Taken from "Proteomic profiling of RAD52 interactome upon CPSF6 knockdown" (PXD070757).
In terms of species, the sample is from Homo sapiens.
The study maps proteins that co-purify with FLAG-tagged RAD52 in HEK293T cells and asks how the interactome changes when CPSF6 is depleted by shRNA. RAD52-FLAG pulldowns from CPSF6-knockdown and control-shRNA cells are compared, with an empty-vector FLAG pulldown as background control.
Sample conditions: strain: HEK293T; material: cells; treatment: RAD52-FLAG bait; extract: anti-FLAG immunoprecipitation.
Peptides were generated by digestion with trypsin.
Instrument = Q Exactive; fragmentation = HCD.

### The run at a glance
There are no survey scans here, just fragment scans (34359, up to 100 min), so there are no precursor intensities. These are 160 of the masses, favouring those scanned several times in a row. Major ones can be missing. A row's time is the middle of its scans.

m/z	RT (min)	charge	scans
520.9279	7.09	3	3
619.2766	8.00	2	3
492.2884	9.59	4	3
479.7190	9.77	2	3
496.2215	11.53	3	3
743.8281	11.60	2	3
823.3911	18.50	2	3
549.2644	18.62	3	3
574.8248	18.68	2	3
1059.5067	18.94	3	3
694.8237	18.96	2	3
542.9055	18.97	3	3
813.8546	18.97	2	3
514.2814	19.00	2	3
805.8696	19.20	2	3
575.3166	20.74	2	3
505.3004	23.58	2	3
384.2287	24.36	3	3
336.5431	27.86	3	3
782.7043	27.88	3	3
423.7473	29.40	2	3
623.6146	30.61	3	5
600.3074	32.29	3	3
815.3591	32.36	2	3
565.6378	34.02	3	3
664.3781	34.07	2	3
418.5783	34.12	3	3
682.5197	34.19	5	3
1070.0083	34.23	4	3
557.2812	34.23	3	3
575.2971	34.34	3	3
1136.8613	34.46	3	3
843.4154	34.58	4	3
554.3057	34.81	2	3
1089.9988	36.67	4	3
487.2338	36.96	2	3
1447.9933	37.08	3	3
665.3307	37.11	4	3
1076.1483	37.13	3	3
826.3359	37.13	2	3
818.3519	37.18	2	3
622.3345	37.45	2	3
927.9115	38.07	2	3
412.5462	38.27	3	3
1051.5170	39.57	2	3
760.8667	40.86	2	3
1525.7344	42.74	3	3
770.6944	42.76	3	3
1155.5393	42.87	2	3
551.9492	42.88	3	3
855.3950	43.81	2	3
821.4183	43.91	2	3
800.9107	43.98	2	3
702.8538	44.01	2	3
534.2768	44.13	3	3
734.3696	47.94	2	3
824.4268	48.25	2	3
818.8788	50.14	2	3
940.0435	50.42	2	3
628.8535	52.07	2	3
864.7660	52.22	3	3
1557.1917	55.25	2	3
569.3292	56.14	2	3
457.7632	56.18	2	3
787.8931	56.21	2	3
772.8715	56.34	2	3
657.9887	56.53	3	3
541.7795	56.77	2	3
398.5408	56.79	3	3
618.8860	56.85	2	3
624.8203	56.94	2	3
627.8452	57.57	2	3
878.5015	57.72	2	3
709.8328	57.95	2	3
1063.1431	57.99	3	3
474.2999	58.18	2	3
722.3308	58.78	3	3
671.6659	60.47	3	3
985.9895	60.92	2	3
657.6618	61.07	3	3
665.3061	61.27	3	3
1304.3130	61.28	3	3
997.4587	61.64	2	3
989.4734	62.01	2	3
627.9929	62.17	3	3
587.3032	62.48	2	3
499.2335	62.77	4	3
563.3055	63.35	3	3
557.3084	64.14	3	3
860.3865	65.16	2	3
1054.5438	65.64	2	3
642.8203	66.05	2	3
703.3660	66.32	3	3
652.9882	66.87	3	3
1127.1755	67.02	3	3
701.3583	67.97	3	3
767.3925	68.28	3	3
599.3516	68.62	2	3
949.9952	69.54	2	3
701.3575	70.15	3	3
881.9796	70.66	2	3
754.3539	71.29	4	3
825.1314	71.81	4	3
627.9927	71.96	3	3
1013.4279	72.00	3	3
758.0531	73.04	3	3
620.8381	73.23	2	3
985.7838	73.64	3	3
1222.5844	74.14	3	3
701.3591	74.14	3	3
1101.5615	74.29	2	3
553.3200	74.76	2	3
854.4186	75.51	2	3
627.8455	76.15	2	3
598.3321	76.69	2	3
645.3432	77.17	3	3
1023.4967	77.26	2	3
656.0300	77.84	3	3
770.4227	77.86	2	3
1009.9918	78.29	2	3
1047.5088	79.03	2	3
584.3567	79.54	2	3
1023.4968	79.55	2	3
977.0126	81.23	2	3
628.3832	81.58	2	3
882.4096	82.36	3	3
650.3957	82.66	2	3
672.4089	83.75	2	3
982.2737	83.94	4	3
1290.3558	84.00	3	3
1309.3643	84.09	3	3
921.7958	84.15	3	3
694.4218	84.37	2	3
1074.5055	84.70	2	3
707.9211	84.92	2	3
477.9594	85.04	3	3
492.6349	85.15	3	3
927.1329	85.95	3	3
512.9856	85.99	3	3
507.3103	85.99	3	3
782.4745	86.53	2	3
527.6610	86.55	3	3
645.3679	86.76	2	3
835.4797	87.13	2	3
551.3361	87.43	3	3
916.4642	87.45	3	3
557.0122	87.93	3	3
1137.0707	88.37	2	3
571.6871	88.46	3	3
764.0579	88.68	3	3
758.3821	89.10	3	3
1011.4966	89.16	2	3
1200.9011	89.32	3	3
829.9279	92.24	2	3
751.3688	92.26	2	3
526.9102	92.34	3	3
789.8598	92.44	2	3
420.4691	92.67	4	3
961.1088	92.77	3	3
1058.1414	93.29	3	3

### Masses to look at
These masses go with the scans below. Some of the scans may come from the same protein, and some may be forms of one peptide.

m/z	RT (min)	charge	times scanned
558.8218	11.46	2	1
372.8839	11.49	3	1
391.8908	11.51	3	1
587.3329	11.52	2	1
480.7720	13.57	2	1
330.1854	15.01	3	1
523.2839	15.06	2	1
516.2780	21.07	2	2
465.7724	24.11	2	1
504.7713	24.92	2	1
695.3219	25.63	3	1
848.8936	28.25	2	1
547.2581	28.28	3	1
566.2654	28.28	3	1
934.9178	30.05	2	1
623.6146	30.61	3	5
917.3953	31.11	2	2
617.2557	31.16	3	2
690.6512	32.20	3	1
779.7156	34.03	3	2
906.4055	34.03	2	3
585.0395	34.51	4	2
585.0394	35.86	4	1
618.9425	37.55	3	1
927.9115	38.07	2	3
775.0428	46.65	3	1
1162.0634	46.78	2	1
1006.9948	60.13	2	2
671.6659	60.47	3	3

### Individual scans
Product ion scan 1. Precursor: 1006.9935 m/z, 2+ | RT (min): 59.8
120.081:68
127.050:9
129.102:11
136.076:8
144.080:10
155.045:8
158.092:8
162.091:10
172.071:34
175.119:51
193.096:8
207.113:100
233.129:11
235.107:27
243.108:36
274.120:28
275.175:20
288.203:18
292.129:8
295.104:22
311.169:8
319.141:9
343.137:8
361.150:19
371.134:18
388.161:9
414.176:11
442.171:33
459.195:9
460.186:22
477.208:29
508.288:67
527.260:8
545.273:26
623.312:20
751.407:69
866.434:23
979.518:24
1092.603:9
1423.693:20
Putative peptide: SFGNALGNC(+57.02)ILDKD(+57.02)YLR (0.30)
Protein: DNA repair protein RAD52 homolog (RAD52, P43351), if the peptide is right
Assignments:
a(2) 207.113
y(5) 751.407
imm F 120.081
y(1) 175.119
internal-GNA 243.108
internal-GN 172.071
b(5) 477.208
b(3)-H2O 274.120
b(2) 235.107
y(7) 979.518
y(6) 866.434
b(5)-NH3 460.186
y(11) 1423.693
y(4) 623.312
y(2) 288.203
internal-FGN 319.141
y(8) 1092.603
b(5)-H2O 459.195
b(4)-H2O 388.161
imm Y 136.076
y(1)-NH3 158.092
b(3) 292.129

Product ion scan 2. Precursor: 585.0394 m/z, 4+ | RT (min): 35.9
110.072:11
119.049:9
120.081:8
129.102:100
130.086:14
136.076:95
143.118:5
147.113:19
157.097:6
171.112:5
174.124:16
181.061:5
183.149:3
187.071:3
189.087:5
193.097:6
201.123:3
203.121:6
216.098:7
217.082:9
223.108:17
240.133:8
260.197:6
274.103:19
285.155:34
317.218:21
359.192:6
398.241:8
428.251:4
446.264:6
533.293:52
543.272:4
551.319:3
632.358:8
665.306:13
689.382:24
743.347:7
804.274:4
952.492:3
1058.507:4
Putative peptide: (+57.02)-VQLKDGSYHEDVGYGVSEGLK (0.90)
Protein: DNA repair protein RAD52 homolog (RAD52, P43351)
Assignments:
a(1) 129.102
imm Y 136.076
y(5) 533.293
b(2) 285.155
y(7) 689.382
y(3) 317.218
y(1) 147.113
internal-SEG 274.103
y(1)-NH3 130.086
b(11)^2 665.306
imm H 110.072
internal-SE 217.082
b(3) 398.241
y(6) 632.358
b(13)^2 743.347
y(4) 446.264
b(1) 157.097
y(2) 260.197
internal-SE-CO 189.087
internal-GL-CO 143.118
internal-GL 171.112
y(4)-H2O 428.251
b(9)^2 543.272
internal-EG 187.071

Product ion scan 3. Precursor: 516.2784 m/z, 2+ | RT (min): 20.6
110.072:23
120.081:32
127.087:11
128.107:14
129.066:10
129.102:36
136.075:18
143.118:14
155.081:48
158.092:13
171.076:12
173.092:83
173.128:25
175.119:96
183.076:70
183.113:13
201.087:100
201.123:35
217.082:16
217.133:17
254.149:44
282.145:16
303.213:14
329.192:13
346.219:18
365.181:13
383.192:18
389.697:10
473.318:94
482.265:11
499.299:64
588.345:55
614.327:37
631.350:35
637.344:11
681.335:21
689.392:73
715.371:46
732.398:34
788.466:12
Putative peptide: EAVTDGLK(+43.01)R (0.45); (+43.01)-EAVTDGLKR (0.20)
Too few site-determining ions to place the modification firmly.
Protein: DNA repair protein RAD52 homolog (RAD52, P43351), if the peptide is right
Assignments for the first candidate:
b(2) 201.087
y(1) 175.119
a(2) 173.092
b(2)-H2O 183.076
y(4)-NH3 499.299
y(6)-NH3 715.371
y(5)-NH3 614.327
internal-VT 201.123
y(5) 631.350
y(6) 732.398
internal-VT-CO 173.128
b(4)-H2O 383.192
y(2) 346.219
b(3)-H2O 282.145
internal-TD 217.082
internal-VT-H2O 183.113
y(2)-NH3 329.192
y(1)-NH3 158.092

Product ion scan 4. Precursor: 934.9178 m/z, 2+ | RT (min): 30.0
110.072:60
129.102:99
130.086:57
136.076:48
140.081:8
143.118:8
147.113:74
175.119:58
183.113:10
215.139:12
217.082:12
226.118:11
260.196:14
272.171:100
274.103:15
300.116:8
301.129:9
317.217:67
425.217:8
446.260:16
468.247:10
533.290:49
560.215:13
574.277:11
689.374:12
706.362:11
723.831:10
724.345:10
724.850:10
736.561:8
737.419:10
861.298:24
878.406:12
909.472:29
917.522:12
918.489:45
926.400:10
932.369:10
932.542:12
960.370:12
Putative peptide: DGSYHED(+57.02)VGYGVSEGLK (0.25); DGSYHE(+57.02)DVGYGVSEGLK (0.20); (+57.02)-DGSYHEDVGYGVSEGLK (0.15); DGSYH(+57.02)EDVGYGVSEGLK (0.05)
Too few site-determining ions to place the modification firmly.
Protein: DNA repair protein RAD52 homolog (RAD52, P43351), if the peptide is right
Assignments for the first candidate:
y(1)-H2O 129.102
y(1) 147.113
y(3) 317.217
imm H 110.072
y(1)-NH3 130.086
y(5) 533.290
imm Y 136.076
y(9) 909.472
b(7) 861.298
y(4) 446.260
internal-SEG 274.103
y(2) 260.196
b(5) 560.215
internal-SE 217.082
b(8) 960.370
y(7) 689.374
precursor-NH3^2 926.400
a(8) 932.369
internal-YH 301.129

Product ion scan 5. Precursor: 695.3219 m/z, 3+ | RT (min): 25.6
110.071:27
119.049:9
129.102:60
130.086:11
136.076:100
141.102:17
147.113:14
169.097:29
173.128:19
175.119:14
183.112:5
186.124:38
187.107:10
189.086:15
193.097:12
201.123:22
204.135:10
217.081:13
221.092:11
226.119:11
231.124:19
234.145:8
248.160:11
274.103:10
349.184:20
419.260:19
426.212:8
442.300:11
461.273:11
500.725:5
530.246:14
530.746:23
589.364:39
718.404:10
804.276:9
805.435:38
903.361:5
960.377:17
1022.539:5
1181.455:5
Putative peptide: DGSYHEDVGYGVSEGLK(+57.02)SK (0.90)
Protein: DNA repair protein RAD52 homolog (RAD52, P43351)
Assignments:
imm Y 136.076
y(1)-H2O 129.102
y(5) 589.364
y(7) 805.435
internal-VS-H2O 169.097
imm H 110.071
y(3) 419.260
b(9) 960.377
internal-SE-CO 189.086
y(1) 147.113
internal-SE 217.081
internal-GY-CO 193.097
internal-GY 221.092
y(1)-NH3 130.086
internal-SEG 274.103
y(6) 718.404
internal-VS 187.107
b(7) 804.276
y(2) 234.145

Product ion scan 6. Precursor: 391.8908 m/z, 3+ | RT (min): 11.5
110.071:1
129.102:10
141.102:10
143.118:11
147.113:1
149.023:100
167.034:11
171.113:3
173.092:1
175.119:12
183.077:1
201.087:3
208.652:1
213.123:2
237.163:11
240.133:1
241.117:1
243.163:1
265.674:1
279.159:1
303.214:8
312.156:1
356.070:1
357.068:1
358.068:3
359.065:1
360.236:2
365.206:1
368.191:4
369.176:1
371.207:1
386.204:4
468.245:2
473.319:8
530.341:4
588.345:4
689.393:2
Putative peptide: unidentified

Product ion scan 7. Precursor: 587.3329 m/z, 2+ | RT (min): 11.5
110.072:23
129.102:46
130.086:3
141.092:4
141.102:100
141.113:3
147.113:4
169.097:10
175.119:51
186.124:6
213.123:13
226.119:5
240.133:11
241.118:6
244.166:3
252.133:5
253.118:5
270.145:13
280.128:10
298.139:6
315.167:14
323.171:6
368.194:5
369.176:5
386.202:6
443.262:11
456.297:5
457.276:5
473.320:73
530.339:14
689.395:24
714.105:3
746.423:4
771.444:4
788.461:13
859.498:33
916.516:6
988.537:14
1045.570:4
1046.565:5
Putative peptide: (+57.02)-KEAVTDGLKR (0.70); K(+57.02)EAVTDGLKR (0.05)
Too few site-determining ions to place the modification firmly.
Protein: DNA repair protein RAD52 homolog (RAD52, P43351), if the peptide is right
Assignments for the first candidate:
y(4) 473.320
y(1) 175.119
y(8) 859.498
y(6) 689.395
b(2) 315.167
y(9) 988.537
y(7) 788.461
b(3) 386.202
b(1) 186.124
b(2)-NH3 298.139
b(3)-NH3 369.176
b(3)-H2O 368.194
y(4)-NH3 456.297
y(7)-NH3 771.444

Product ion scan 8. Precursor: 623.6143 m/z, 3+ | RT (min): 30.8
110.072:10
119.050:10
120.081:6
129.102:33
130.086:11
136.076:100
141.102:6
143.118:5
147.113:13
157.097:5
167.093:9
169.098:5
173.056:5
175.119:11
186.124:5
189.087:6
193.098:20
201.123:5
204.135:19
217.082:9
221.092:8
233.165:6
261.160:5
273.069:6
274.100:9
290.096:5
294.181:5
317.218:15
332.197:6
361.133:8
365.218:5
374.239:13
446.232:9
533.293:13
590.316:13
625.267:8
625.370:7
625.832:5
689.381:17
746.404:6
Putative peptide: (+57.02)-DGSYHEDVGYGVSEGLK (0.20); DGSYH(+57.02)EDVGYGVSEGLK (0.10); DGSYHEDVGYGVSE(+57.02)GLK (0.05)
Too few site-determining ions to place the modification firmly.
Protein: DNA repair protein RAD52 homolog (RAD52, P43351), if the peptide is right
Assignments for the first candidate:
imm Y 136.076
y(1)-H2O 129.102
internal-GY-CO 193.098
y(7) 689.381
y(3) 317.218
y(1) 147.113
y(5) 533.293
y(1)-NH3 130.086
imm H 110.072
y(9)-H2O^2 446.232
internal-SE 217.082
internal-GY 221.092
internal-SE-CO 189.087
internal-VG 157.097
b(1) 173.056

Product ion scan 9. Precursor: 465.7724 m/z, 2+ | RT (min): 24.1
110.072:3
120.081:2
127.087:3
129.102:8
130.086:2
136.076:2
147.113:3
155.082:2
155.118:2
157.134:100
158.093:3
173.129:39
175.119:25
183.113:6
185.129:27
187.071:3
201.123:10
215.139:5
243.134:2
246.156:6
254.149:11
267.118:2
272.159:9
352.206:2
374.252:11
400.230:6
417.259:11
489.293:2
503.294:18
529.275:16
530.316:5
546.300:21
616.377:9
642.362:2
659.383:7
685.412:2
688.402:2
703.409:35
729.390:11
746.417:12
Putative peptide: ALSLEK(+43.01)AR (0.90)
Protein: DNA repair protein RAD52 homolog (RAD52, P43351)
Assignments:
a(2) 157.134
internal-LS-CO 173.129
b(2) 185.129
y(1) 175.119
y(4) 546.300
y(4)-NH3 529.275
y(6) 746.417
y(3) 417.259
y(6)-NH3 729.390
b(3)-H2O 254.149
internal-LS 201.123
b(3) 272.159
y(5) 659.383
y(3)-NH3 400.230
y(2) 246.156
internal-LS-H2O 183.113
internal-LE-CO 215.139
y(1)-NH3 158.093
internal-LE 243.134
y(5)-NH3 642.362

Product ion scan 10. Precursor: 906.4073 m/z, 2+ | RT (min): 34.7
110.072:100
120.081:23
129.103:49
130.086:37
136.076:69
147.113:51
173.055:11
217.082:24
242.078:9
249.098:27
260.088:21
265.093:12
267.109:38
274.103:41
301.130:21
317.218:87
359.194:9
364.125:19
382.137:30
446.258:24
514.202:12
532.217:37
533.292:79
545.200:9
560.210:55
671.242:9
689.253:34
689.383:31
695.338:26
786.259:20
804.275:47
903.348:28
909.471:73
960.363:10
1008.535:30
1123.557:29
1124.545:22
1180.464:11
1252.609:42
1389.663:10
Relative to scan 5, this peptide measures about 272.14 Da lighter. The peaks in common include scan 5's b(7), b(9) and y(1). Moved by the same mass: scan 5's y(5) to 317.218 (y(3) here), y(6) to 446.258 (y(4) here), y(7) to 533.292 (y(5) here).
Putative peptide: DGSYHEDVGYGVSEGLK (0.99)
Protein: DNA repair protein RAD52 homolog (RAD52, P43351)
Assignments:
imm H 110.072
y(3) 317.218
y(5) 533.292
y(9) 909.471
imm Y 136.076
b(5) 560.210
y(1) 147.113
y(1)-H2O 129.103
b(7) 804.275
y(12) 1252.609
internal-SEG 274.103
internal-HE 267.109
a(5) 532.217
y(1)-NH3 130.086
b(6) 689.253
y(7) 689.383
internal-HED 382.137
y(10) 1008.535
y(11) 1123.557
b(8) 903.348
internal-HE-H2O 249.098
y(13)^2 695.338
internal-SE 217.082
y(4) 446.258
b(3) 260.088
internal-YH 301.130
b(7)-H2O 786.259
internal-HED-H2O 364.125
b(2) 173.055
b(11) 1180.464
b(9) 960.363
y(13) 1389.663
b(3)-H2O 242.078
b(6)-H2O 671.242
internal-YHED 545.200

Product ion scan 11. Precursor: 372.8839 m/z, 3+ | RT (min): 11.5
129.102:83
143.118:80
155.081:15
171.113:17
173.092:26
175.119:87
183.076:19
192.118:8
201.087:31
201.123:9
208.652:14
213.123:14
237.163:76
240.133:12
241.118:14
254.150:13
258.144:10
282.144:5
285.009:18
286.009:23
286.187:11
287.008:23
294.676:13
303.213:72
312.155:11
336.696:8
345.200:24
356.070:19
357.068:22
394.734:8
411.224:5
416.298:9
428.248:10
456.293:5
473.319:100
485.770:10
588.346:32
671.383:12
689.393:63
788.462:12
Putative peptide: KEAVTDGLKR (0.99)
Protein: DNA repair protein RAD52 homolog (RAD52, P43351)
Assignments:
y(4) 473.319
y(1) 175.119
internal-AV-CO 143.118
y(4)^2 237.163
y(2) 303.213
y(6) 689.393
y(5) 588.346
internal-EA 201.087
internal-EA-CO 173.092
y(6)^2 345.200
internal-EA-H2O 183.076
internal-AV 171.113
y(3)^2 208.652
b(2)-NH3 241.118
y(5)^2 294.676
y(7) 788.462
b(2)-H2O 240.133
y(6)-H2O 671.383
y(2)-NH3 286.187
b(3)-NH3 312.155
y(9)-H2O^2 485.770
b(2) 258.144
b(4) 428.248
internal-VT 201.123
y(3) 416.298
y(7)^2 394.734
b(4)-NH3 411.224
y(4)-NH3 456.293

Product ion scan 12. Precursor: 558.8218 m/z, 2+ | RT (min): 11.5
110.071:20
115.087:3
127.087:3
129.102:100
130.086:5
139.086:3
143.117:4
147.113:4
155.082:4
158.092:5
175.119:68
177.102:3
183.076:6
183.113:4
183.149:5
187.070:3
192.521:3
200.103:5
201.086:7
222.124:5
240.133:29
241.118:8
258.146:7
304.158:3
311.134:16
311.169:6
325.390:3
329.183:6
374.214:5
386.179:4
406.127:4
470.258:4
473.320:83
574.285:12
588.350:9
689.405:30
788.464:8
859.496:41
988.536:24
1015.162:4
Same neutral mass as scan 11, at another charge and at about the same time. The peaks in common include scan 11's b(2), y(1), y(4), y(5), y(6) and y(7).
Putative peptide: KEAVTDGLKR (0.99)
Protein: DNA repair protein RAD52 homolog (RAD52, P43351)
Assignments:
y(4) 473.320
y(1) 175.119
y(8) 859.496
y(6) 689.405
b(2)-H2O 240.133
y(9) 988.536
y(5) 588.350
y(7) 788.464
b(2)-NH3 241.118
internal-EA 201.086
b(2) 258.146
b(3) 329.183
b(3)-H2O 311.169
internal-EA-H2O 183.076
y(1)-NH3 158.092

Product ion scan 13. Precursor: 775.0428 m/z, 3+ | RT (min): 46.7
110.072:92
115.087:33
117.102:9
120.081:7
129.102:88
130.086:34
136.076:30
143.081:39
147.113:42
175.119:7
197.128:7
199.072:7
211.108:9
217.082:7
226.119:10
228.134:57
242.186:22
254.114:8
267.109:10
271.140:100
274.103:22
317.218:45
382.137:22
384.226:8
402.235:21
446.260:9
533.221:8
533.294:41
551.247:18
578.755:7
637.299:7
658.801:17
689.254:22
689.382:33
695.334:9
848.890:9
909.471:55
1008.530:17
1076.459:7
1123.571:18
Compared with scan 2, the neutral mass is about 14.02 Da lighter. Recurring here: that scan's y(1), y(3), y(4), y(5) and y(7). Moved by the same mass: scan 2's b(2) to 271.140, b(3) to 384.226.
Putative peptide: (+43.01)-VQLKDGSYHEDVGYGVSEGLK (0.85)
Protein: DNA repair protein RAD52 homolog (RAD52, P43351)
Assignments:
b(2) 271.140
imm H 110.072
y(1)-H2O 129.102
y(9) 909.471
y(3) 317.218
y(1) 147.113
y(5) 533.294
b(1) 143.081
y(1)-NH3 130.086
a(1) 115.087
y(7) 689.382
imm Y 136.076
internal-SEG 274.103
internal-HED 382.137
y(2)-H2O 242.186
y(11) 1123.571
y(10) 1008.530
internal-HE 267.109
y(4) 446.260
y(13)^2 695.334
y(16)^2 848.890
b(3) 384.226
b(2)-NH3 254.114
internal-SE 217.082
internal-SE-H2O 199.072

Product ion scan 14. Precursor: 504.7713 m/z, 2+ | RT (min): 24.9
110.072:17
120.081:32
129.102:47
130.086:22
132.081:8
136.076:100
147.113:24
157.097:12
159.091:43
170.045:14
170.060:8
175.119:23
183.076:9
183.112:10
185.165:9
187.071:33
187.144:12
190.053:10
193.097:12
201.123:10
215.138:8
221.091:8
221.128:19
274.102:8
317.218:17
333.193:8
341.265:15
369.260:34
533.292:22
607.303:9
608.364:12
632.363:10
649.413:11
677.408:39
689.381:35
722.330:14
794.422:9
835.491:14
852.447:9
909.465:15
Relative to scan 10, this peptide measures about 803.27 Da lighter. Shared peaks include scan 10's y(1), y(3), y(5), y(7) and y(9). Shifted by that mass: scan 10's b(9) to 157.097 (b(2) here).
Putative peptide: VGYGVSEGLK (0.99)
Protein: DNA repair protein RAD52 homolog (RAD52, P43351)
Assignments:
imm Y 136.076
a(2) 129.102
y(7) 689.381
internal-EG 187.071
y(1) 147.113
y(1)-NH3 130.086
y(5) 533.292
y(3) 317.218
y(9) 909.465
internal-GY-CO 193.097
b(2) 157.097
y(6) 632.363
y(8) 852.447
internal-GY 221.091
internal-SEG 274.102

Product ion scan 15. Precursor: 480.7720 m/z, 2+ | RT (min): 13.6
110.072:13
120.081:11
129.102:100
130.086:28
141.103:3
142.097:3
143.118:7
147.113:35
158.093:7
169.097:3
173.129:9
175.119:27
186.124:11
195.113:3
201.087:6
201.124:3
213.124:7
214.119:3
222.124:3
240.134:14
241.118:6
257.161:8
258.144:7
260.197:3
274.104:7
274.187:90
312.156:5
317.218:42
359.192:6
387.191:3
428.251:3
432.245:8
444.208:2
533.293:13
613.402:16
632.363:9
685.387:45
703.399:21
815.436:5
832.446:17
Relative to scan 12, the neutral mass is about 156.10 Da lighter. The peaks in common include that scan's b(2). Moved by the same mass: that scan's y(4) to 317.218 (y(3) here), y(5) to 432.245 (y(4) here), y(6) to 533.293 (y(5) here), y(7) to 632.363 (y(6) here), y(8) to 703.399 (y(7) here).
Putative peptide: KEAVTDGLK (0.99)
Protein: DNA repair protein RAD52 homolog (RAD52, P43351)
Assignments:
y(1)-H2O 129.102
y(7)-H2O 685.387
y(3) 317.218
y(1) 147.113
y(1)-NH3 130.086
y(7) 703.399
y(8) 832.446
b(2)-H2O 240.134
y(5) 533.293
internal-VT-CO 173.129
y(6) 632.363
y(4) 432.245
internal-TDG 274.104
b(2) 258.144
b(2)-NH3 241.118
internal-EA 201.087
b(3)-NH3 312.156
internal-VT 201.124
y(2) 260.197
b(4) 428.251

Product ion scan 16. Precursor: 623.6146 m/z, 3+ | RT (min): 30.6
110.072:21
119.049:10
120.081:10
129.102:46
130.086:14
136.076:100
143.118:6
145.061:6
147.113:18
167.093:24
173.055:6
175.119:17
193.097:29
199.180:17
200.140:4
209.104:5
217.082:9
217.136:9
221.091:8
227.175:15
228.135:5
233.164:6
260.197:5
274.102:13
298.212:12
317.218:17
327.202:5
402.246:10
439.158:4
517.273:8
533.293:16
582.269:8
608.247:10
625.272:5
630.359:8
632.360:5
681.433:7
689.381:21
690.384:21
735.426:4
Putative peptide: (+57.02)-DGSYHEDVGYGVSEGLK (0.30); DGSYH(+57.02)EDVGYGVSEGLK (0.05)
Too few site-determining ions to place the modification firmly.
Protein: DNA repair protein RAD52 homolog (RAD52, P43351), if the peptide is right
Assignments for the first candidate:
imm Y 136.076
y(1)-H2O 129.102
internal-GY-CO 193.097
imm H 110.072
y(7) 689.381
y(1) 147.113
y(3) 317.218
y(5) 533.293
y(1)-NH3 130.086
internal-SEG 274.102
internal-SE 217.082
internal-GY 221.091
a(1) 145.061
b(1) 173.055
y(6) 632.360
y(2) 260.197

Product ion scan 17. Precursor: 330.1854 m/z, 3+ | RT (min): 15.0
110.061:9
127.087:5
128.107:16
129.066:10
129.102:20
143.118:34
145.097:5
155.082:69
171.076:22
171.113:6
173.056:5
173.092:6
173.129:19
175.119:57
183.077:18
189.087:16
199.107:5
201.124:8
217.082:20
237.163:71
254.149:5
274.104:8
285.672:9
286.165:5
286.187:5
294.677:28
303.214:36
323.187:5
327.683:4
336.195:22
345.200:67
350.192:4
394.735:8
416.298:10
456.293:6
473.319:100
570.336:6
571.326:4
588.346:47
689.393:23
Relative to scan 12, this peptide measures about 128.09 Da lighter. Recurring here: scan 12's y(1), y(4), y(5) and y(6).
Putative peptide: EAVTDGLKR (0.99)
Protein: DNA repair protein RAD52 homolog (RAD52, P43351)
Assignments:
y(4) 473.319
y(4)^2 237.163
y(6)^2 345.200
y(1) 175.119
y(5) 588.346
y(2) 303.214
internal-AV-CO 143.118
y(5)^2 294.677
y(6) 689.393
y(6)-H2O^2 336.195
internal-TD 217.082
internal-VT-CO 173.129
b(2)-H2O 183.077
internal-TD-CO 189.087
y(3) 416.298
y(5)-H2O^2 285.672
internal-VT 201.124
y(7)^2 394.735
internal-TDG 274.104
a(2) 173.092
y(4)-NH3 456.293
internal-AV 171.113
y(5)-H2O 570.336
y(5)-NH3^2 286.165
y(2)-NH3 286.187
internal-DG 173.056

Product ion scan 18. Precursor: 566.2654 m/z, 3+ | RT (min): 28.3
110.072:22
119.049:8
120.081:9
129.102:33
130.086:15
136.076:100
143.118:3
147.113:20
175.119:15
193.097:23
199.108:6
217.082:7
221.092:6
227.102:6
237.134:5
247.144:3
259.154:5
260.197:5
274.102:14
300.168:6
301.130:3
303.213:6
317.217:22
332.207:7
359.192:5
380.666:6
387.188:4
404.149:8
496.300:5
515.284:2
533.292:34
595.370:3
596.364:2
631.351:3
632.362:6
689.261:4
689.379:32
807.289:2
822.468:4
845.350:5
Against scan 10, this peptide measures about 115.03 Da lighter. The peaks in common include that scan's y(1), y(3), y(5) and y(7). Shifted by that mass: that scan's b(7) to 689.261 (b(6) here), b(9) to 845.350 (b(8) here).
Putative peptide: GSYHEDVGYGVSEGLK (0.99)
Protein: DNA repair protein RAD52 homolog (RAD52, P43351)
Assignments:
imm Y 136.076
y(5) 533.292
y(1)-H2O 129.102
y(7) 689.379
internal-GY-CO 193.097
imm H 110.072
y(3) 317.217
y(1) 147.113
y(1)-NH3 130.086
internal-SEG 274.102
internal-SE 217.082
y(6) 632.362
internal-GY 221.092
b(8) 845.350
y(2) 260.197
internal-SEGL 387.188
b(6) 689.261
internal-YH 301.130
y(5)-H2O 515.284

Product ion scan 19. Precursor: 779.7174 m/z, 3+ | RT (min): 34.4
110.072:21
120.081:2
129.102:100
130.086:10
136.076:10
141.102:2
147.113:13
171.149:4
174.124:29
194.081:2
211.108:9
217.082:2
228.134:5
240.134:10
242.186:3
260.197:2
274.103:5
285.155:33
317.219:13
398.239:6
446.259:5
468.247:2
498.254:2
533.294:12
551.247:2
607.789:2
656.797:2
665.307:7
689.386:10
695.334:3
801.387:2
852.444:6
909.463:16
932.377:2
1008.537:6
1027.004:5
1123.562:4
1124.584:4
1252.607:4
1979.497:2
The same neutral mass as scan 2, in a different charge state. The peaks in common include scan 2's b(3), b(11)^2, y(1), y(2), y(3), y(4), y(5) and y(7).
Putative peptide: (+57.02)-VQLKDGSYHEDVGYGVSEGLK (0.70)
Protein: DNA repair protein RAD52 homolog (RAD52, P43351), if the peptide is right
Assignments:
a(1) 129.102
b(2) 285.155
imm H 110.072
y(9) 909.463
y(3) 317.219
y(1) 147.113
y(5) 533.294
y(1)-NH3 130.086
y(7) 689.386
imm Y 136.076
b(11)^2 665.307
y(10) 1008.537
b(3) 398.239
y(8) 852.444
y(4) 446.259
y(19)^2 1027.004
internal-SEG 274.103
y(11) 1123.562
y(12) 1252.607
y(2)-H2O 242.186
y(13)^2 695.334
y(2) 260.197
internal-SE 217.082
b(11)-NH3^2 656.797
b(10)^2 607.789

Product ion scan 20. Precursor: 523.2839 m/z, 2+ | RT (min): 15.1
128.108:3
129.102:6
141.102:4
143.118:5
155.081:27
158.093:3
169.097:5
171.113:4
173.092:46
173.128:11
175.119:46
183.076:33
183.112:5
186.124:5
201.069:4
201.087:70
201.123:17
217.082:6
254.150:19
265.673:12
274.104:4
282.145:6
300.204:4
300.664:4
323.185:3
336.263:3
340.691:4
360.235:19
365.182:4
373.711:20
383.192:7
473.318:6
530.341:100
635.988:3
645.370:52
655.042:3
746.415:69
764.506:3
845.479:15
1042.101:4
Relative to scan 17, this peptide measures about 57.02 Da heavier. The peaks in common include scan 17's y(1). Shifted by that mass, divided by the ion's charge: that scan's y(2) to 360.235, y(3) to 473.318, y(4) to 530.341, y(4)^2 to 265.673, y(5) to 645.370.
Putative peptide: EAVTDGLK(+57.02)R (0.90)
Protein: DNA repair protein RAD52 homolog (RAD52, P43351)
Assignments:
y(4) 530.341
b(2) 201.087
y(6) 746.415
y(5) 645.370
a(2) 173.092
y(1) 175.119
b(2)-H2O 183.076
y(6)^2 373.711
y(2) 360.235
internal-VT 201.123
y(7) 845.479
y(4)^2 265.673
internal-VT-CO 173.128
b(4)-H2O 383.192
internal-TD 217.082
y(3) 473.318
b(3)-H2O 282.145
internal-AV-CO 143.118
internal-VT-H2O 183.112
internal-AV 171.113
internal-TDG 274.104
y(5)^2 323.185
y(1)-NH3 158.093

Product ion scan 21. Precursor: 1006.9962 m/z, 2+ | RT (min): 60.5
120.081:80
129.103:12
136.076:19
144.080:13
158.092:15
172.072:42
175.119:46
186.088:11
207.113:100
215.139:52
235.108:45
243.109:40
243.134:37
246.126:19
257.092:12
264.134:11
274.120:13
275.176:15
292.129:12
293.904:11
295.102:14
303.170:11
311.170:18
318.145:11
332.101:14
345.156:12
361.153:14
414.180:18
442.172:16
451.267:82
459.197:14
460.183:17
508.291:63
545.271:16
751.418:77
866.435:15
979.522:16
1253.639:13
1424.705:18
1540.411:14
Putative peptide: SFGNALGNC(+57.02)ILDK(+57.02)DYLR (0.20); SFGNALGNC(+57.02)ILDKD(+57.02)YLR (0.15)
Too few site-determining ions to place the modification firmly.
Protein: DNA repair protein RAD52 homolog (RAD52, P43351), if the peptide is right
Assignments for the first candidate:
a(2) 207.113
y(3) 451.267
imm F 120.081
y(1) 175.119
b(2) 235.108
internal-GN 172.072
internal-GNA 243.109
imm Y 136.076
b(5)-NH3 460.183
y(7) 979.522
y(1)-NH3 158.092
y(6) 866.435
internal-GNC(+57.02) 332.101
b(5)-H2O 459.197
b(3)-H2O 274.120
b(3) 292.129
a(3) 264.134
internal-NA 186.088

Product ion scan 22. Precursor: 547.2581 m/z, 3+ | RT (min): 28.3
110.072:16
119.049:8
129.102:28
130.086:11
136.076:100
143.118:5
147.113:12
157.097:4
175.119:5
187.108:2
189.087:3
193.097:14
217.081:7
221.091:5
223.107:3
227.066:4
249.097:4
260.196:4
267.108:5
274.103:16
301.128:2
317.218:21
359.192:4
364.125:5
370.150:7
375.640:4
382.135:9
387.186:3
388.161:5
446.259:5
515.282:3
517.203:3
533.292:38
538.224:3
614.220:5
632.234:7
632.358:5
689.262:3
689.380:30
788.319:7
Relative to scan 18, this peptide measures about 57.02 Da lighter. The peaks in common include that scan's y(1), y(2), y(3), y(5), y(6) and y(7). Shifted by that mass: scan 18's b(6) to 632.234 (b(5) here), b(8) to 788.319 (b(7) here).
Putative peptide: SYHEDVGYGVSEGLK (0.99)
Protein: DNA repair protein RAD52 homolog (RAD52, P43351)
Assignments:
imm Y 136.076
y(5) 533.292
y(7) 689.380
y(1)-H2O 129.102
y(3) 317.218
imm H 110.072
internal-SEG 274.103
internal-GY-CO 193.097
y(1) 147.113
y(1)-NH3 130.086
internal-HED 382.135
b(3)-H2O 370.150
b(7) 788.319
internal-SE 217.081
b(5) 632.234
y(4) 446.259
b(3) 388.161
y(6) 632.358
b(5)-H2O 614.220
internal-HED-H2O 364.125
internal-GY 221.091
internal-HE 267.108
internal-VG 157.097
internal-HE-H2O 249.097
y(2) 260.196
internal-SE-CO 189.087
b(4) 517.203
y(5)-H2O 515.282
a(2) 223.107
internal-SEGL 387.186
internal-VS 187.108
internal-YH 301.128

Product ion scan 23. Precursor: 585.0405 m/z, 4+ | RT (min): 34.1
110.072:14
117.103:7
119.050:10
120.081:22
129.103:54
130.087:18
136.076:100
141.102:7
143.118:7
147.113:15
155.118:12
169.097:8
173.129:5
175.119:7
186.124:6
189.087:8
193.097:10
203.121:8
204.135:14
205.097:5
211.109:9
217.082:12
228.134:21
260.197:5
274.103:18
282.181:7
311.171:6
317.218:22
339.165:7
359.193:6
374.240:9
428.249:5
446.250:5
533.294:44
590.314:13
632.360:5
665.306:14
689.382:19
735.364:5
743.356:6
Putative peptide: no peptide assigned

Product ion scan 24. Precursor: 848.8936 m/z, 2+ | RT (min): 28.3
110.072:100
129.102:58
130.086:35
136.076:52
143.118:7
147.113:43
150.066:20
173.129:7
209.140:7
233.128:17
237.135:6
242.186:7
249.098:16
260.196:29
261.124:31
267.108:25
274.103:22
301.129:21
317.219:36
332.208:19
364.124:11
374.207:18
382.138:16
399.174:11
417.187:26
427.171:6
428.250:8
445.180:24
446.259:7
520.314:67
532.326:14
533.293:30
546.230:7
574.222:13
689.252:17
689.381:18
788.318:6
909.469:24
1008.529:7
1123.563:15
Same neutral mass as scan 18, at another charge and at about the same time. Shared peaks include scan 18's b(6), y(1), y(2), y(3), y(5) and y(7).
Putative peptide: GSYHEDVGYGVSEGLK (0.99)
Protein: DNA repair protein RAD52 homolog (RAD52, P43351)
Assignments:
imm H 110.072
y(1)-H2O 129.102
imm Y 136.076
y(1) 147.113
y(3) 317.219
y(1)-NH3 130.086
y(5) 533.293
y(2) 260.196
a(4) 417.187
internal-HE 267.108
b(4) 445.180
y(9) 909.469
internal-SEG 274.103
internal-YH 301.129
y(7) 689.381
b(6) 689.252
internal-HE-H2O 249.098
y(11) 1123.563
b(5) 574.222
y(4)-H2O 428.250
a(5) 546.230
y(10) 1008.529
y(2)-H2O 242.186
y(4) 446.259
b(4)-H2O 427.171
b(7) 788.318

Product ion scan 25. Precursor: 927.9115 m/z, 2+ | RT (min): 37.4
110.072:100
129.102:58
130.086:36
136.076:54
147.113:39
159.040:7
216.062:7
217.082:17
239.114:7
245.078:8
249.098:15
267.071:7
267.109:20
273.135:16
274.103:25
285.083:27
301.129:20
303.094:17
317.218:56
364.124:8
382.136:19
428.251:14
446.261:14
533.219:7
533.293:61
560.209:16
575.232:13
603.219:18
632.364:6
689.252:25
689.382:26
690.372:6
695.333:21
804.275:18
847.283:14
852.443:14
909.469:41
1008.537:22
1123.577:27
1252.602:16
Relative to scan 10, the neutral mass is about 43.01 Da heavier. Recurring here: scan 10's y(4), y(5), y(7), y(9), y(10), y(11), y(12) and y(13)^2. Moved by the same mass: scan 10's b(2) to 216.062, b(3) to 303.094, b(5) to 603.219, b(7) to 847.283.
Putative peptide: (+43.01)-DGSYHEDVGYGVSEGLK (0.90)
Protein: DNA repair protein RAD52 homolog (RAD52, P43351)
Assignments:
imm H 110.072
y(5) 533.293
y(1)-H2O 129.102
y(3) 317.218
imm Y 136.076
y(9) 909.469
y(1) 147.113
y(1)-NH3 130.086
b(3)-H2O 285.083
y(11) 1123.577
y(7) 689.382
internal-SEG 274.103
y(10) 1008.537
y(13)^2 695.333
internal-HE 267.109
internal-YH 301.129
internal-HED 382.136
b(5) 603.219
internal-SE 217.082
b(3) 303.094
y(12) 1252.602
internal-YH-CO 273.135
internal-HE-H2O 249.098
b(7) 847.283
y(8) 852.443
y(4) 446.261
y(4)-H2O 428.251
internal-HED-H2O 364.124
internal-ED 245.078
b(1) 159.040
internal-HE-CO 239.114
b(2) 216.062
y(6) 632.364

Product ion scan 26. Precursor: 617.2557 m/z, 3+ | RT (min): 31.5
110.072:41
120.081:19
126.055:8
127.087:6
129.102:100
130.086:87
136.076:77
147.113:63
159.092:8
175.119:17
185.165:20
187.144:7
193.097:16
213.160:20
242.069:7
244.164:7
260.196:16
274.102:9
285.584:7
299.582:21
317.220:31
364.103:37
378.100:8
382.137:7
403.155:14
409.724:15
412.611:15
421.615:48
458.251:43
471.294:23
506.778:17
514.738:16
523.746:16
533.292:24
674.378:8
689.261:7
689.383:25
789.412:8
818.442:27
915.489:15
Against scan 10, the neutral mass is about 37.95 Da heavier. Recurring here: that scan's y(1), y(3), y(5) and y(7).
Putative peptide: DGSYHEDVGYGVSEGLK with a calcium ion in place of two protons (+37.947 Da) (unlocalised) (0.90)
Protein: DNA repair protein RAD52 homolog (RAD52, P43351)
Assignments:
y(1)-H2O 129.102
y(1)-NH3 130.086
imm Y 136.076
y(1) 147.113
b(7)^2 421.615
imm H 110.072
b(6)^2 364.103
y(3) 317.220
y(7) 689.383
y(5) 533.292
b(5)^2 299.582
y(2) 260.196
b(7)-H2O^2 412.611
internal-SEG 274.102
internal-HED 382.137

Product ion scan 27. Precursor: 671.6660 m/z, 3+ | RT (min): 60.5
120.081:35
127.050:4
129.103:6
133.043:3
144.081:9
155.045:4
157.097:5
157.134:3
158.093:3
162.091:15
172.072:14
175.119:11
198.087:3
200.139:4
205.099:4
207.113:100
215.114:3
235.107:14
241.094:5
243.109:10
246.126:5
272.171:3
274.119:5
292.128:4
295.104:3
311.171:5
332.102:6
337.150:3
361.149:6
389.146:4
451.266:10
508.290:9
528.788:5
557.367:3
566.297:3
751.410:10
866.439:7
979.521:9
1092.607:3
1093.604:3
Putative peptide: SFGNALGNC(+57.02)ILDK(+57.02)DYLR (0.70); SFGNALGNC(+57.02)ILDKD(+57.02)YLR (0.05)
Too few site-determining ions to place the modification firmly.
Protein: DNA repair protein RAD52 homolog (RAD52, P43351), if the peptide is right
Assignments for the first candidate:
a(2) 207.113
imm F 120.081
b(2) 235.107
internal-GN 172.072
y(1) 175.119
internal-GNA 243.109
y(3) 451.266
y(5) 751.410
y(7) 979.521
y(6) 866.439
internal-GNC(+57.02) 332.102
b(3)-H2O 274.119
b(3) 292.128
internal-FG 205.099
b(4)-NH3 389.146
y(8) isotope 1093.604
y(8) 1092.607
imm C(cam) 133.043
y(1)-NH3 158.093
y(4) 566.297

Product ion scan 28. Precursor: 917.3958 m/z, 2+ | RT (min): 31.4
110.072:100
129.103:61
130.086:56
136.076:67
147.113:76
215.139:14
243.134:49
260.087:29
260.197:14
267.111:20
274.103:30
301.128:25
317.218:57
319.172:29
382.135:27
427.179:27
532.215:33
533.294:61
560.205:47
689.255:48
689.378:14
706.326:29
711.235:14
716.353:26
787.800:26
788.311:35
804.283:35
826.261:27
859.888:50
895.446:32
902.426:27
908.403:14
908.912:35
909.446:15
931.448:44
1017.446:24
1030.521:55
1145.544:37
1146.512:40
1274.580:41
Putative peptide: no confident match

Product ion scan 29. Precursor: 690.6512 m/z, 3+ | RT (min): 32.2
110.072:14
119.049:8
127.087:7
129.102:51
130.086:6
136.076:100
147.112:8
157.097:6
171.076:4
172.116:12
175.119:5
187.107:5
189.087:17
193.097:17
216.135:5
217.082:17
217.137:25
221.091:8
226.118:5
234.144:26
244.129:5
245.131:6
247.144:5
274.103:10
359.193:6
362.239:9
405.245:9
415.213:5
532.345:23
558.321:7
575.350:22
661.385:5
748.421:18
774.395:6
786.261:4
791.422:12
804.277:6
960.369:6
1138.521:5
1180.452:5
Putative peptide: DGSYHEDVGYGVSEGLK(+43.01)SK (0.30)
Protein: DNA repair protein RAD52 homolog (RAD52, P43351), if the peptide is right
Assignments:
imm Y 136.076
y(1)-H2O 129.102
y(2) 234.144
y(5) 575.350
internal-SE-CO 189.087
internal-SE 217.082
internal-GY-CO 193.097
imm H 110.072
y(7) 791.422
internal-SEG 274.103
y(3) 405.245
internal-GY 221.091
y(1) 147.112
y(5)-NH3 558.321
y(1)-NH3 130.086
b(9) 960.369
y(7)-NH3 774.395
b(7) 804.277
internal-VG 157.097
internal-GVS 244.129
internal-VS 187.107
b(11) 1180.452
y(2)-H2O 216.135
internal-GVS-H2O 226.118
b(7)-H2O 786.261

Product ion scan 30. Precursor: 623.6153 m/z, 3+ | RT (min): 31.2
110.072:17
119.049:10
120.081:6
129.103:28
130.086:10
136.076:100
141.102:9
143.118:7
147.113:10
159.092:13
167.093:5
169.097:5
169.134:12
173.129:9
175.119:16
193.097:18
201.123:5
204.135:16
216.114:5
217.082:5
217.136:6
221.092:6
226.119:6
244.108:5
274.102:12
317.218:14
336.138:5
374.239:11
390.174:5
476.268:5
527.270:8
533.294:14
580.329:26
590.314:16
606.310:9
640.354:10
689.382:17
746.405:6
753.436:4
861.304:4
Putative peptide: (+57.02)-DGSYHEDVGYGVSEGLK (0.25); DGSYH(+57.02)EDVGYGVSEGLK (0.10)
Too few site-determining ions to place the modification firmly.
Protein: DNA repair protein RAD52 homolog (RAD52, P43351), if the peptide is right
Assignments for the first candidate:
imm Y 136.076
y(1)-H2O 129.103
y(7) 689.382
imm H 110.072
y(3) 317.218
y(5) 533.294
internal-SEG 274.102
y(1) 147.113
y(1)-NH3 130.086
b(7) 861.304

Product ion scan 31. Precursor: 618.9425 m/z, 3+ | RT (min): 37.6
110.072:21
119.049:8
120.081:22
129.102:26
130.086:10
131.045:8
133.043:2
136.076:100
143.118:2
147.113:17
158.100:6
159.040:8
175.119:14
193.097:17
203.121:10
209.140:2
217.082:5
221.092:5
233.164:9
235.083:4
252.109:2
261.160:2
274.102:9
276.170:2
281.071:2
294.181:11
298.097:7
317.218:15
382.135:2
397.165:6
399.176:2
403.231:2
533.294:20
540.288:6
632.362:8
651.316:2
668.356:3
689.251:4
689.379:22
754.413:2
Putative peptide: (+43.01)-DGSYHEDVGYGVSEGLK (0.35)
Protein: DNA repair protein RAD52 homolog (RAD52, P43351), if the peptide is right
Assignments:
imm Y 136.076
y(1)-H2O 129.102
y(7) 689.379
imm H 110.072
y(5) 533.294
internal-GY-CO 193.097
y(1) 147.113
y(3) 317.218
y(1)-NH3 130.086
internal-SEG 274.102
a(1) 131.045
b(1) 159.040
y(6) 632.362
internal-SE 217.082
internal-GY 221.092
internal-HED 382.135

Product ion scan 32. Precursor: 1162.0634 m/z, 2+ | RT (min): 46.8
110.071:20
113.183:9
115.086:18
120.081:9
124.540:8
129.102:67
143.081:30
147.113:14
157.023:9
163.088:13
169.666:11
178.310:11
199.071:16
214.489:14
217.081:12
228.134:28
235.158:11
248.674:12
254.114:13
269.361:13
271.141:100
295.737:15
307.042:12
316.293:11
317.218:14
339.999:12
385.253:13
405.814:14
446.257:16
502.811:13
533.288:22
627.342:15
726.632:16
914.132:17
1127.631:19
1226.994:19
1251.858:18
Putative peptide: (+43.01)-VQLKDGSYHEDVGYGVSEGLK (0.30)
Protein: DNA repair protein RAD52 homolog (RAD52, P43351), if the peptide is right
Assignments:
b(2) 271.141
y(1)-H2O 129.102
b(1) 143.081
y(5) 533.288
imm H 110.071
a(1) 115.086
y(4) 446.257
b(5) 627.342
y(3) 317.218
y(1) 147.113
b(2)-NH3 254.114

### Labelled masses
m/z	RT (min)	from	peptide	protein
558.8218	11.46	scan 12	KEAVTDGLKR	RAD52
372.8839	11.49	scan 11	KEAVTDGLKR	RAD52
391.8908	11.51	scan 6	not assigned	-
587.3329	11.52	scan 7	(+57.02)-KEAVTDGLKR (uncertain)	RAD52, if the peptide is right
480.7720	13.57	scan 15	KEAVTDGLK	RAD52
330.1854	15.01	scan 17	EAVTDGLKR	RAD52
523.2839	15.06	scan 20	EAVTDGLK(+57.02)R	RAD52
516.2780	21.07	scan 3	EAVTDGLK(+43.01)R (only a guess)	RAD52, if the peptide is right
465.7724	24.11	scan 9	ALSLEK(+43.01)AR	RAD52
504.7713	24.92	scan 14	VGYGVSEGLK	RAD52
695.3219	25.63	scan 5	DGSYHEDVGYGVSEGLK(+57.02)SK	RAD52
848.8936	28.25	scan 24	GSYHEDVGYGVSEGLK	RAD52
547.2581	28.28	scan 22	SYHEDVGYGVSEGLK	RAD52
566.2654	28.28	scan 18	GSYHEDVGYGVSEGLK	RAD52
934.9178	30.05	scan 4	DGSYHED(+57.02)VGYGVSEGLK (only a guess)	RAD52, if the peptide is right
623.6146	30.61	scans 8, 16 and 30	(+57.02)-DGSYHEDVGYGVSEGLK (only a guess)	RAD52, if the peptide is right
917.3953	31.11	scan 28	not assigned	-
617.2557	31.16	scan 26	DGSYHEDVGYGVSEGLK and a calcium ion in place of two protons (+37.947 Da), position not fixed by the fragments	RAD52
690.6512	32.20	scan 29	DGSYHEDVGYGVSEGLK(+43.01)SK (only a guess)	RAD52, if the peptide is right
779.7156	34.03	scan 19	(+57.02)-VQLKDGSYHEDVGYGVSEGLK (uncertain)	RAD52, if the peptide is right
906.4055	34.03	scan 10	DGSYHEDVGYGVSEGLK	RAD52
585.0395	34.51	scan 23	not assigned	-
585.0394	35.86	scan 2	(+57.02)-VQLKDGSYHEDVGYGVSEGLK	RAD52
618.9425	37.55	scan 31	(+43.01)-DGSYHEDVGYGVSEGLK (only a guess)	RAD52, if the peptide is right
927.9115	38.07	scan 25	(+43.01)-DGSYHEDVGYGVSEGLK	RAD52
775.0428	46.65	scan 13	(+43.01)-VQLKDGSYHEDVGYGVSEGLK	RAD52
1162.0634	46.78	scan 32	(+43.01)-VQLKDGSYHEDVGYGVSEGLK (only a guess)	RAD52, if the peptide is right
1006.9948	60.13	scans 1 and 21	SFGNALGNC(+57.02)ILDKD(+57.02)YLR (only a guess)	RAD52, if the peptide is right
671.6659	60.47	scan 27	SFGNALGNC(+57.02)ILDK(+57.02)DYLR (uncertain)	RAD52, if the peptide is right

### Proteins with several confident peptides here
- Scans 2, 5, 9, 10, 11, 12, 13, 14, 15, 17, 18, 20, 22, 24, 25 and 26: 10 peptides of DNA repair protein RAD52 homolog (RAD52, P43351). These scans cover residues 113-153 of its 418 residues. Scans 1, 3, 4, 7, 8, 16, 19, 21, 27, 29, 30, 31 and 32 may belong here too.